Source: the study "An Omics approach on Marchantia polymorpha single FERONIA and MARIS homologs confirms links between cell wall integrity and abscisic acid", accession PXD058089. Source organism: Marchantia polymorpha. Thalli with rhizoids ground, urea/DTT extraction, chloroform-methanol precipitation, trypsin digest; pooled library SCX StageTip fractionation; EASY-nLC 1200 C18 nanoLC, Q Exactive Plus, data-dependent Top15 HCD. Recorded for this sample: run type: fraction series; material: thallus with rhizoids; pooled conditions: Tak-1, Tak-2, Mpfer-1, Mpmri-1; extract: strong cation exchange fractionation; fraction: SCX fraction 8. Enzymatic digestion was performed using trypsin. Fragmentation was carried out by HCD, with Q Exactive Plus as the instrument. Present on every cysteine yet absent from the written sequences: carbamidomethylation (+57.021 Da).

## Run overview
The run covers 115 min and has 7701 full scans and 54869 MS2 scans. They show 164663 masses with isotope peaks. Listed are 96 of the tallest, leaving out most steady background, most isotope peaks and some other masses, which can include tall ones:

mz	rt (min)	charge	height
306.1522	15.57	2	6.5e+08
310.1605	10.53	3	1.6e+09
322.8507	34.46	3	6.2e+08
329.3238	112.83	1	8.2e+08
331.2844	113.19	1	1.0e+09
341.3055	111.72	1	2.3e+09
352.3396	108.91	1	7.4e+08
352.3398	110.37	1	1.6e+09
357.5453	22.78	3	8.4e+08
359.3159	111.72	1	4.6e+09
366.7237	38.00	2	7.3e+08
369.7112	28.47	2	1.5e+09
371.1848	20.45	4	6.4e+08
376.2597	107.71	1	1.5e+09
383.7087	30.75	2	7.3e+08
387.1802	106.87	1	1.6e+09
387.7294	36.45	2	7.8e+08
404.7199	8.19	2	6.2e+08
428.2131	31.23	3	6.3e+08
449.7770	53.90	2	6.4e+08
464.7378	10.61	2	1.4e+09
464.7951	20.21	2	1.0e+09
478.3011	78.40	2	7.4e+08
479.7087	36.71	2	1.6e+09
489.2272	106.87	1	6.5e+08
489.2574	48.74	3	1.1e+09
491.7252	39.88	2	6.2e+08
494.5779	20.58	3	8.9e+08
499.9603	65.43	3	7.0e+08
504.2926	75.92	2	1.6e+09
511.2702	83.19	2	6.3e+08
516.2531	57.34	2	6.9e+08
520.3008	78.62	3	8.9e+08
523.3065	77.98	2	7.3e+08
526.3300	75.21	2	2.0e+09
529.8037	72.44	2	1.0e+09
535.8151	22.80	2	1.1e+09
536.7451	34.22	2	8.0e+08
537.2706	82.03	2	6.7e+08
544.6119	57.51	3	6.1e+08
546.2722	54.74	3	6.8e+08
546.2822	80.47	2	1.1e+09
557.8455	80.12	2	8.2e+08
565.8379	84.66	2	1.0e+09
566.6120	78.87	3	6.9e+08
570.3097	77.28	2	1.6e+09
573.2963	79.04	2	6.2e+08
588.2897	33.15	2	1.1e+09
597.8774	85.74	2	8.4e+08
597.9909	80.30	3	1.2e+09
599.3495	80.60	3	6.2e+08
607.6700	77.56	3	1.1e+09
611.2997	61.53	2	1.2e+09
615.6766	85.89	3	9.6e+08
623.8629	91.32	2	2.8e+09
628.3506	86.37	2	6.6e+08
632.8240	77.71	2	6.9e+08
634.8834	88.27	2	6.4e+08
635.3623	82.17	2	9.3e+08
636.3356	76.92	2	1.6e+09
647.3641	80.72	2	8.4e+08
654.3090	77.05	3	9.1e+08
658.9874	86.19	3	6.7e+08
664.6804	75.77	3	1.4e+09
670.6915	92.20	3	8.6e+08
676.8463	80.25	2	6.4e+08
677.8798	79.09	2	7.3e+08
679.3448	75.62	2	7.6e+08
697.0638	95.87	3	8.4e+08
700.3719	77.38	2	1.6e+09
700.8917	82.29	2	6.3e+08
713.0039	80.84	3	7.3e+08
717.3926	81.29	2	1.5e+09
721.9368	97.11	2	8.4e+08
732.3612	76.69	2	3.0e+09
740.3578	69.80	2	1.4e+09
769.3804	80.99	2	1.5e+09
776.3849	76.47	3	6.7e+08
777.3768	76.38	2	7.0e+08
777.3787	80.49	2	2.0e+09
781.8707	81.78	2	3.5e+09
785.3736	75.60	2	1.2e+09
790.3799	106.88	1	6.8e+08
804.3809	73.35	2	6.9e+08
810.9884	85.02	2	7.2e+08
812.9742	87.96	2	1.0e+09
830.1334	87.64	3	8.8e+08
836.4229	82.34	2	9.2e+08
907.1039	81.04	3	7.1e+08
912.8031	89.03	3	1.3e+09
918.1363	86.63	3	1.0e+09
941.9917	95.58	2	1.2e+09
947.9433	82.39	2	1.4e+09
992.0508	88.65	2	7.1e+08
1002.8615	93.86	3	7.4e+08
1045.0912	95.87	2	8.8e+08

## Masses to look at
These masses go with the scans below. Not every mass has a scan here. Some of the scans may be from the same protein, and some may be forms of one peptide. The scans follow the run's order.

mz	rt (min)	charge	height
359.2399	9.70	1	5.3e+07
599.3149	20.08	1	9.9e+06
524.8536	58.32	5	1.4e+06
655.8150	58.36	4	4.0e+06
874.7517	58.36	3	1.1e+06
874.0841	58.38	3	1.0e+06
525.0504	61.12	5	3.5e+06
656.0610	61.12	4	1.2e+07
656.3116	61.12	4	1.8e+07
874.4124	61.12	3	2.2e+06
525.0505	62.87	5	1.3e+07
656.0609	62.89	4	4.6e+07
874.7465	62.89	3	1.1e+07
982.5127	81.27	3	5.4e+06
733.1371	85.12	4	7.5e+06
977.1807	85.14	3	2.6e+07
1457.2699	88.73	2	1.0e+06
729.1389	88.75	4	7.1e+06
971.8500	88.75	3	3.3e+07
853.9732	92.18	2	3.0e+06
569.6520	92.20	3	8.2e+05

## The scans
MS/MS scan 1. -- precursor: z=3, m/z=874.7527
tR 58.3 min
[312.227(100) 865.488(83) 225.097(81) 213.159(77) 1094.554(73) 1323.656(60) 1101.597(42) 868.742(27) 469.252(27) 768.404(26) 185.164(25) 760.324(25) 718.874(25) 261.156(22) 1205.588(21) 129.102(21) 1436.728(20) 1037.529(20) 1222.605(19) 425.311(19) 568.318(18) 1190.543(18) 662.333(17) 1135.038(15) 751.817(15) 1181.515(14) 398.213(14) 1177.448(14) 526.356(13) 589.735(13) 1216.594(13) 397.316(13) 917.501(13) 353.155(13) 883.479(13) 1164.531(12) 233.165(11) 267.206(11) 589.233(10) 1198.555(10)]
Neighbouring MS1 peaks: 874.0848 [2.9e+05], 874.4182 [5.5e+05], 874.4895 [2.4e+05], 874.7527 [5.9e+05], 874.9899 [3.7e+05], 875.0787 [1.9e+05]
Marked peaks:
ion	m/z
y1-18	129.102
b2	225.097
b3	353.155
b11(2+)	589.233
b11(2+)+i	589.735
b14-17(2+)	751.817
b14(2+)	760.324
y8	917.501
y10	1101.597
b11	1177.448
y22(2+)	1198.555
y11	1216.594
Call: SHQSNGNHAEDVKDPSPGLNEFLK isolated at M+2
Est. probability: 60%
Also possible: n/a

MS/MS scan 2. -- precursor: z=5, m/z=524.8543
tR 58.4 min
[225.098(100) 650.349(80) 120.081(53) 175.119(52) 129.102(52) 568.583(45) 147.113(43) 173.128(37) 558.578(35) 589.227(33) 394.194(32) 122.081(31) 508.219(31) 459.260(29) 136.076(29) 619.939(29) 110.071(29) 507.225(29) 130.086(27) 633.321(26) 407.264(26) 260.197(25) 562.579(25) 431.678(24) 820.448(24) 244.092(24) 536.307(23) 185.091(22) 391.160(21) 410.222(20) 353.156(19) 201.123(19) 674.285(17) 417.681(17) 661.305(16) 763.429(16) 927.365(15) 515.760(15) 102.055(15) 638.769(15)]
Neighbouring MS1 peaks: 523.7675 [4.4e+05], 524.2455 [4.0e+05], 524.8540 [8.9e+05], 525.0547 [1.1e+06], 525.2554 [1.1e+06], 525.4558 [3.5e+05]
Marked peaks:
ion	m/z
Imm-E	102.055
Imm-H	110.071
Imm-F	120.081
y1-18	129.102
y1-17	130.086
y1	147.113
PS internal	185.091
b2	225.098
NE internal	244.092
y2	260.197
b3	353.156
NEF internal	391.160
y3	407.264
b8(2+)	431.678
y8(2+)	459.260
b14(3+)	507.225
y4	536.307
b16(3+)	568.583
b11(2+)	589.227
b18(3+)	619.939
y5-17	633.321
b12(2+)	638.769
y5	650.349
y6	763.429
y7	820.448
Call: SHQSNGNHAEDVKDPSPGLNEFLK
Est. probability: 99%
Also possible: n/a

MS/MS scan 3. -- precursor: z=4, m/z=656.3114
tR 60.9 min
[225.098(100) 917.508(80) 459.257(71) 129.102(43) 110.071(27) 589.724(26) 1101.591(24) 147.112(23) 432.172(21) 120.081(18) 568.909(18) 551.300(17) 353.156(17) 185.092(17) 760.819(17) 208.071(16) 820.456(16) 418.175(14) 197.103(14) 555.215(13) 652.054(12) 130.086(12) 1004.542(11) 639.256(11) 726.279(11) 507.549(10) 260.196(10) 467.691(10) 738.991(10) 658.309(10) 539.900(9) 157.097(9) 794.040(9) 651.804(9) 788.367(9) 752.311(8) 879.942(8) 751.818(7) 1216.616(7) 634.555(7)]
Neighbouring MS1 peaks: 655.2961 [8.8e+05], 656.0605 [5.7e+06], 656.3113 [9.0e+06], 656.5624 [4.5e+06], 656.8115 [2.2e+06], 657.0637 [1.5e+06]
Marked peaks:
ion	m/z
Imm-H	110.071
Imm-F	120.081
y1-18	129.102
y1-17	130.086
y1	147.112
PS-28 internal	157.097
PS internal	185.092
a2	197.103
b2	225.098
y2	260.196
b3	353.156
b8(2+)	432.172
y8(2+)	459.257
b9(2+)	467.691
b14(3+)	507.549
b15(3+)	539.900
y10(2+)	551.300
b5	555.215
b16(3+)	568.909
b11(2+)	589.724
b12(2+)	639.256
precursor-17(4+)	651.804
precursor-17(4+)+i	652.054
b7	726.279
b21(3+)	738.991
b14-18(2+)	751.818
b14-17(2+)	752.311
b14(2+)	760.819
y7	820.456
y16(2+)	879.942
y8	917.508
y9	1004.542
y10	1101.591
y11	1216.616
Call: SHQSN[Deamidated]GNHAEDVKDPSPGLNEFLK isolated at M+1
Est. probability: 85%
Also possible: n/a

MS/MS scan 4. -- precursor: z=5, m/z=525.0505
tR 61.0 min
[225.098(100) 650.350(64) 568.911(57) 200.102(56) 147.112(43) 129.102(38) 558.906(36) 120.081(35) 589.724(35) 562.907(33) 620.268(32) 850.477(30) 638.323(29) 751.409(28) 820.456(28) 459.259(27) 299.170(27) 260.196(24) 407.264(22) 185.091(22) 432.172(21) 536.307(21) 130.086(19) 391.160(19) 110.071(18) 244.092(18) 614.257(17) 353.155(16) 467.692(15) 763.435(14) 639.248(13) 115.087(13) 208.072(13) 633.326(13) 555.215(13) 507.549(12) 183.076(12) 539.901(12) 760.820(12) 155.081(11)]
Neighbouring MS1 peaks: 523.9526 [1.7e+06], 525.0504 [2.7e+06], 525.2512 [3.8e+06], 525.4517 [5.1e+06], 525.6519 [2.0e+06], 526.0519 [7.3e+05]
Compared with scan 2, this peptide measures about 0.98 Da heavier. Recurring here: that scan's y1, y2, y3, y4, y5, y6, y7 and y8(2+). Moved by the same mass, divided by the ion's charge: scan 2's b8(2+) to 432.172, b11(2+) to 589.724, b14(3+) to 507.549, b16(3+) to 568.911, b18(3+) to 620.268.
Marked peaks:
ion	m/z
Imm-H	110.071
Imm-F	120.081
y1-18	129.102
y1-17	130.086
y1	147.112
PG internal	155.081
PS internal	185.091
b2	225.098
NE internal	244.092
y2	260.196
b3	353.155
NEF internal	391.160
y3	407.264
b8(2+)	432.172
y8(2+)	459.259
b9(2+)	467.692
b14(3+)	507.549
y4	536.307
b15(3+)	539.901
b5	555.215
b16(3+)	568.911
b11(2+)	589.724
b18(3+)	620.268
y5-17	633.326
y5	650.350
b14(2+)	760.820
y6	763.435
y7	820.456
Call: SHQSN[Deamidated]GNHAEDVKDPSPGLNEFLK
Est. probability: 95%
Also possible: n/a

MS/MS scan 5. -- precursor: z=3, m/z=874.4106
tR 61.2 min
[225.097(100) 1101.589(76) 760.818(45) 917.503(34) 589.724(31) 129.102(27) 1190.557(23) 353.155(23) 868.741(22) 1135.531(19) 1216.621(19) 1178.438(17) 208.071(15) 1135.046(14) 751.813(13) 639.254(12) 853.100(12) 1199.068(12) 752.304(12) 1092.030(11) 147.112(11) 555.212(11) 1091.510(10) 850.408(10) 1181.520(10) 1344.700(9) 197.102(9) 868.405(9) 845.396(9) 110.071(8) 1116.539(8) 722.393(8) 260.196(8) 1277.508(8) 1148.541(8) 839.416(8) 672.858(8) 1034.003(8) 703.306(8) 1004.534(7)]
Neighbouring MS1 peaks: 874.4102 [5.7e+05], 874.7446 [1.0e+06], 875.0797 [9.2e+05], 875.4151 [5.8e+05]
The same neutral mass as scan 4, in a different charge state and at about the same time. Shared peaks include that scan's b2, b3, b5, b11(2+), b14(2+), y1 and y2.
Marked peaks:
ion	m/z
Imm-H	110.071
y1-18	129.102
y1	147.112
a2	197.102
b2	225.097
y2	260.196
b3	353.155
b5	555.212
b11(2+)	589.724
b12(2+)	639.254
y12(2+)	672.858
b13(2+)	703.306
y13(2+)	722.393
b14-18(2+)	751.813
b14-17(2+)	752.304
b14(2+)	760.818
y23(3+)	845.396
precursor-18(3+)	868.405
precursor-17(3+)	868.741
y8	917.503
y9	1004.534
y19(2+)	1034.003
y20(2+)	1091.510
y10	1101.589
y21(2+)	1135.046
b11	1178.438
b22(2+)	1181.520
y22-17(2+)	1190.557
y22(2+)	1199.068
y11	1216.621
b12	1277.508
y12	1344.700
Call: SHQSN[Deamidated]GNHAEDVKDPSPGLNEFLK
Est. probability: 98%
Also possible: n/a

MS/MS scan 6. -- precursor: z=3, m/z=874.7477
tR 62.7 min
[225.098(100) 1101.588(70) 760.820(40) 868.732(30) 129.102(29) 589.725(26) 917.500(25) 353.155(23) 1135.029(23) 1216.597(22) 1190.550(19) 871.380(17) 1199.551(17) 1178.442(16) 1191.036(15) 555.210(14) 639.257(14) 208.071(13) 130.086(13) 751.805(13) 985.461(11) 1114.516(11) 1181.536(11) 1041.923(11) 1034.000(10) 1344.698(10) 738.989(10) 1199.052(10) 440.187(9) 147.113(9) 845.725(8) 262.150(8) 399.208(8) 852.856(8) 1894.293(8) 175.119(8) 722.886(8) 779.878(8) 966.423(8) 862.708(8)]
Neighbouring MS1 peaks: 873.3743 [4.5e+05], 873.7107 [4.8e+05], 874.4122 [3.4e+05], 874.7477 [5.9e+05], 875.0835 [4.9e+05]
Marked peaks:
ion	m/z
y1-18	129.102
y1-17	130.086
y1	147.113
b2	225.098
b3	353.155
b4	440.187
b5	555.210
b11(2+)	589.725
b12(2+)	639.257
b14-18(2+)	751.805
b14(2+)	760.820
b16(2+)	852.856
precursor-17(3+)	868.732
y8	917.500
y19(2+)	1034.000
y10	1101.588
y21(2+)	1135.029
b11	1178.442
b22(2+)	1181.536
y22-17(2+)	1190.550
y22(2+)	1199.052
y22(2+)+i	1199.551
y11	1216.597
y12	1344.698
Call: SHQSN[Deamidated]GNHAEDVKDPSPGLNEFLK isolated at M+1
Est. probability: 90%
Also possible: n/a

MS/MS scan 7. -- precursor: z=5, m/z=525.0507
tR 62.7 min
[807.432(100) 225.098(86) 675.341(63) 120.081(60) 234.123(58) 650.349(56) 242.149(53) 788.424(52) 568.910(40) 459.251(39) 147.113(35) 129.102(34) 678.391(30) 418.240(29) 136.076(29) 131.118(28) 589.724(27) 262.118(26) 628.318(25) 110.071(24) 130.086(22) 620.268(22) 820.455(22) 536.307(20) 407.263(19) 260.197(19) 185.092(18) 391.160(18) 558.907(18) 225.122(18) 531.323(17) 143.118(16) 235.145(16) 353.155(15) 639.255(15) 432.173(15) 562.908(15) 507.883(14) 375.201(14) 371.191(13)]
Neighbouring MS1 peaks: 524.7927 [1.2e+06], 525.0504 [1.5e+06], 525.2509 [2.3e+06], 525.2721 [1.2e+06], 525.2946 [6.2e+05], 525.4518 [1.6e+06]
Same precursor as scan 4, but 2 min later. Recurring here: that scan's b16(3+), b18(3+), y1, y2, y3, y4, y5 and y7.
Marked peaks:
ion	m/z
Imm-H	110.071
Imm-F	120.081
y1-18	129.102
y1-17	130.086
y1	147.113
PS internal	185.092
b2	225.098
y2	260.197
b3	353.155
NEF internal	391.160
y3	407.263
b8(2+)	432.173
y4	536.307
b16(3+)	568.910
b11(2+)	589.724
b18(3+)	620.268
b12(2+)	639.255
y5	650.349
y7	820.455
Call: SHQSN[Deamidated]GNHAEDVKDPSPGLNEFLK
Est. probability: 80%
Also possible: SHQSNGN[Deamidated]HAEDVKDPSPGLNEFLK, probability 10%
Too few site-determining ions to place the modification firmly.

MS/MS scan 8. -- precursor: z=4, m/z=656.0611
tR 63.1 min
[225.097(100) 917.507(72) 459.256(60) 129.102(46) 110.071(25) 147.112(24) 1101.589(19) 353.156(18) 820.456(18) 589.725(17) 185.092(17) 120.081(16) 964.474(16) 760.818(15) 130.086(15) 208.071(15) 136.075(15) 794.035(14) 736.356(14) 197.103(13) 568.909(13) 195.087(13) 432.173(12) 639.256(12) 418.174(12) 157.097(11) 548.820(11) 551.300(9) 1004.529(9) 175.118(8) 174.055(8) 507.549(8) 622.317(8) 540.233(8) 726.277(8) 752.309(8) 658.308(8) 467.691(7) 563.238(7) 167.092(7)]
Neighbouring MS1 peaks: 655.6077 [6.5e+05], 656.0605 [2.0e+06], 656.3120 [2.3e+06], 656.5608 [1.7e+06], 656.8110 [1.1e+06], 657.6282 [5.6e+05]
Same neutral mass as scan 4, in a different charge state, but 2 min later. Shared peaks include scan 4's b9(2+), b11(2+), b14(2+), b14(3+), b16(3+), y1, y7 and y8(2+).
Marked peaks:
ion	m/z
Imm-H	110.071
Imm-F	120.081
y1-18	129.102
y1-17	130.086
y1	147.112
PS-28 internal	157.097
PS internal	185.092
a2	197.103
b2	225.097
b3	353.156
b8(2+)	432.173
y8(2+)	459.256
b9(2+)	467.691
b14(3+)	507.549
y10(2+)	551.300
b16(3+)	568.909
b11(2+)	589.725
b12(2+)	639.256
b7	726.277
b14-17(2+)	752.309
b14(2+)	760.818
y7	820.456
y8	917.507
y9	1004.529
y10	1101.589
Call: SHQSN[Deamidated]GNHAEDVKDPSPGLNEFLK
Est. probability: 80%
Also possible: SHQSNGN[Deamidated]HAEDVKDPSPGLNEFLK, probability 15%
Too few site-determining ions to place the modification firmly.

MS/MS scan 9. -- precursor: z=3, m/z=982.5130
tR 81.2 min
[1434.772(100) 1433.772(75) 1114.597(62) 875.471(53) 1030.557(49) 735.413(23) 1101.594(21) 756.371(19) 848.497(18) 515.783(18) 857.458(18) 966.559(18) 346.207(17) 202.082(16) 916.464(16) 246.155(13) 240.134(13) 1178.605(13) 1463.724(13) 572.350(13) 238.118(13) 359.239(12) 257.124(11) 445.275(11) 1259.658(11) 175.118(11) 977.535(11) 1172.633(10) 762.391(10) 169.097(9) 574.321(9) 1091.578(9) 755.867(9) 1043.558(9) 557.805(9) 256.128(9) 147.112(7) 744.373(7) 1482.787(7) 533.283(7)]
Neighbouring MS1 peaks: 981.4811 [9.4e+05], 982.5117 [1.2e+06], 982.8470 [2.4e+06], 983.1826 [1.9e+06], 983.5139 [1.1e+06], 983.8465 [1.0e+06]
Marked peaks:
ion	m/z
y1	147.112
AP internal	169.097
PAS-18 internal	238.118
PAA internal	240.134
PAS internal	256.128
y3	346.207
y4	445.275
y9(2+)	515.783
b6	533.283
b13(2+)	557.805
y5	574.321
b9-18	744.373
b9	762.391
b10-18	857.458
b10	875.471
y18(2+)	916.464
y9-64	966.559
y9	1030.557
b12	1043.558
y10	1101.594
b13	1114.597
y11	1172.633
y12	1259.658
y14	1463.724
Call: HAGAPVAGTIPAAPASLGM[Oxidation]SAAPM[Oxidation]VLEVAQK
Est. probability: 90%
Also possible: n/a

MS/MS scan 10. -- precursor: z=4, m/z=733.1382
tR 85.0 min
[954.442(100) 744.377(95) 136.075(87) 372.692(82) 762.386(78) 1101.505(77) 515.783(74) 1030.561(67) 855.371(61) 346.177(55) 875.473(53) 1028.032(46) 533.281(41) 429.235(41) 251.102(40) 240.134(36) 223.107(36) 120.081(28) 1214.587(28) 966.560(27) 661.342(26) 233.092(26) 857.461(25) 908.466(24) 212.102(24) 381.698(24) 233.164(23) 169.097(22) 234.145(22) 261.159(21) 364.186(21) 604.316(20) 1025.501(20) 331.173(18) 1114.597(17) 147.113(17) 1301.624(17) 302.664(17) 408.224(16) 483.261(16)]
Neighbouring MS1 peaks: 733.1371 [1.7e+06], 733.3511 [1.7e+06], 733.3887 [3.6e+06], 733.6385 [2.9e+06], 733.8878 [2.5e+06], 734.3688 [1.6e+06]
Relative to scan 9, the neutral mass is about 15.99 Da lighter. Recurring here: scan 9's b6, b9, b10, b13, y1, y9 and y9(2+). Shifted by that mass, divided by the ion's charge: that scan's y18(2+) to 908.466.
Marked peaks:
ion	m/z
y1	147.113
AP internal	169.097
PAA internal	240.134
b7(2+)	302.664
b8(2+)	331.173
b9-18(2+)	372.692
b9(2+)	381.698
PAAPA internal	408.224
b10-18(2+)	429.235
y9(2+)	515.783
b6	533.281
b7	604.316
b8	661.342
b9-18	744.377
b9	762.386
b10-18	857.461
b10	875.473
y18(2+)	908.466
y9-64	966.560
y21(2+)	1028.032
y9	1030.561
b13	1114.597
Call: HAGAPVAGTIPAAPASLGMSAAPM[Oxidation]VLEVAQK
Est. probability: 90%
Also possible: n/a

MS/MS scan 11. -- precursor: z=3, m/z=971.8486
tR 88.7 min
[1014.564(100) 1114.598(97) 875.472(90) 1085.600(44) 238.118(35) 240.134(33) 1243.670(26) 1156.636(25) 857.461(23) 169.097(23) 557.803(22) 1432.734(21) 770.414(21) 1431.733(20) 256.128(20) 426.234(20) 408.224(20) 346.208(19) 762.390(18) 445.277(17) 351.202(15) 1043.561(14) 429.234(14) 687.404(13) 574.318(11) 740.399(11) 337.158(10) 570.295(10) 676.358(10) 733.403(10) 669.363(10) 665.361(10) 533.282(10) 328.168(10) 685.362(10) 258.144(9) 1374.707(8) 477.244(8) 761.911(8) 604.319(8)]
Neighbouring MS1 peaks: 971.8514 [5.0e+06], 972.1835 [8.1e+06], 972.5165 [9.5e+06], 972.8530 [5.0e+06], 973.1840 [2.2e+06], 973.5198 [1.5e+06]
Relative to scan 10, this peptide measures about 16.00 Da lighter. Recurring here: scan 10's b6, b7, b9, b10 and b13. Moved by the same mass: scan 10's y9 to 1014.564.
Marked peaks:
ion	m/z
AP internal	169.097
PAS-18 internal	238.118
PAA internal	240.134
PAS internal	256.128
y2-17	258.144
PMV internal	328.168
b4	337.158
y3	346.208
PAAPA internal	408.224
PVAGT internal	426.234
b10-18(2+)	429.234
y4	445.277
b6	533.282
b13(2+)	557.803
PMVLE internal	570.295
y5	574.318
b7	604.319
PMVLEV internal	669.363
b16-18(2+)	676.358
b16(2+)	685.362
y6	687.404
b9	762.390
b18(2+)	770.414
b10-18	857.461
b10	875.472
y9	1014.564
b12	1043.561
y10	1085.600
b13	1114.598
y11	1156.636
y12	1243.670
y13	1374.707
y14	1431.733
y14+i	1432.734
Call: HAGAPVAGTIPAAPASLGMSAAPMVLEVAQK
Est. probability: 99%
Also possible: n/a

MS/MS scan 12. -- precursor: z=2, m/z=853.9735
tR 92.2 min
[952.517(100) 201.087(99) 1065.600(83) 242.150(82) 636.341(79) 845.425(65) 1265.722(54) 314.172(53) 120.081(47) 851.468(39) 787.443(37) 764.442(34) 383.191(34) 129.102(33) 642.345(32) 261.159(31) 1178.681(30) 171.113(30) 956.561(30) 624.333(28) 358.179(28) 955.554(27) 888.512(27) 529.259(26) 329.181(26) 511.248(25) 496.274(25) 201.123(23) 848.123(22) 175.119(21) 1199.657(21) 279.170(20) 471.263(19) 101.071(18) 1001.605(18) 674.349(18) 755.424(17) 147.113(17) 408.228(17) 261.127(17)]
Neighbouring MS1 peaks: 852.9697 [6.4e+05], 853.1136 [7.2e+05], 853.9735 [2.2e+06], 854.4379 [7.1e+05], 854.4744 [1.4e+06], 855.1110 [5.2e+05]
Marked peaks:
ion	m/z
Imm-Q	101.071
Imm-F	120.081
b2	201.087
SL internal	201.123
IQ internal	242.150
IM[Oxidation] internal	261.127
y2-18	261.159
y2	279.170
b3	314.172
IQS internal	329.181
PIM[Oxidation] internal	358.179
PIM[Oxidation]L internal	471.263
b5-18	511.248
b5	529.259
b6-18	624.333
y5	636.341
b6	642.345
b7	755.424
y6	764.442
y7	851.468
y8	952.517
y9-64	1001.605
y9	1065.600
y10	1178.681
y11	1265.722
Call: AEIQSLITSKPIM[Oxidation]LF
Est. probability: 95%
Also possible: n/a

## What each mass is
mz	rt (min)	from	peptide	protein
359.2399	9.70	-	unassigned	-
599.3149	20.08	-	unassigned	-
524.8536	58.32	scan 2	SHQSNGNHAEDVKDPSPGLNEFLK	Thioredoxin domain-containing protein (A0A176VHX6)
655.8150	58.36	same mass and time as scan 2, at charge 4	SHQSNGNHAEDVKDPSPGLNEFLK	Thioredoxin domain-containing protein (A0A176VHX6)
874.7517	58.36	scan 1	SHQSNGNHAEDVKDPSPGLNEFLK isolated at M+2 (uncertain)	Thioredoxin domain-containing protein (A0A176VHX6), if the peptide is right
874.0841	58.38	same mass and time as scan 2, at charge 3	SHQSNGNHAEDVKDPSPGLNEFLK	Thioredoxin domain-containing protein (A0A176VHX6)
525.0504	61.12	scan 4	SHQSN[Deamidated]GNHAEDVKDPSPGLNEFLK	Thioredoxin domain-containing protein (A0A176VHX6)
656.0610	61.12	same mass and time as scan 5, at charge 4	SHQSN[Deamidated]GNHAEDVKDPSPGLNEFLK	Thioredoxin domain-containing protein (A0A176VHX6)
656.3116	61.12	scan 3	SHQSN[Deamidated]GNHAEDVKDPSPGLNEFLK isolated at M+1	Thioredoxin domain-containing protein (A0A176VHX6)
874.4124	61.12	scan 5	SHQSN[Deamidated]GNHAEDVKDPSPGLNEFLK	Thioredoxin domain-containing protein (A0A176VHX6)
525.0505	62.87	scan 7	SHQSN[Deamidated]GNHAEDVKDPSPGLNEFLK (site uncertain)	Thioredoxin domain-containing protein (A0A176VHX6)
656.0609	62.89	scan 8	SHQSN[Deamidated]GNHAEDVKDPSPGLNEFLK (site uncertain)	Thioredoxin domain-containing protein (A0A176VHX6)
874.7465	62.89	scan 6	SHQSN[Deamidated]GNHAEDVKDPSPGLNEFLK isolated at M+1	Thioredoxin domain-containing protein (A0A176VHX6)
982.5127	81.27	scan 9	HAGAPVAGTIPAAPASLGM[Oxidation]SAAPM[Oxidation]VLEVAQK	Thioredoxin domain-containing protein (A0A176VHX6)
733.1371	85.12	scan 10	HAGAPVAGTIPAAPASLGMSAAPM[Oxidation]VLEVAQK	Thioredoxin domain-containing protein (A0A176VHX6)
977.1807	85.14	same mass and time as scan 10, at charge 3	HAGAPVAGTIPAAPASLGMSAAPM[Oxidation]VLEVAQK	Thioredoxin domain-containing protein (A0A176VHX6)
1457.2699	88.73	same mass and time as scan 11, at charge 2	HAGAPVAGTIPAAPASLGMSAAPMVLEVAQK	Thioredoxin domain-containing protein (A0A176VHX6)
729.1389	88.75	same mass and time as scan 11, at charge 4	HAGAPVAGTIPAAPASLGMSAAPMVLEVAQK	Thioredoxin domain-containing protein (A0A176VHX6)
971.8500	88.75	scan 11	HAGAPVAGTIPAAPASLGMSAAPMVLEVAQK	Thioredoxin domain-containing protein (A0A176VHX6)
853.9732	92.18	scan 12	AEIQSLITSKPIM[Oxidation]LF	Thioredoxin domain-containing protein (A0A176VHX6)
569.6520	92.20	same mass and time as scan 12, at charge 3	AEIQSLITSKPIM[Oxidation]LF	Thioredoxin domain-containing protein (A0A176VHX6)

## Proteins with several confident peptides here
- Scans 2, 3, 4, 5, 6, 7, 8, 9, 10, 11 and 12: 3 peptides of Thioredoxin domain-containing protein (AXG93_17s1020, A0A176VHX6). These scans cover residues 107-176 of its 498 residues. Scan 1 may belong here too.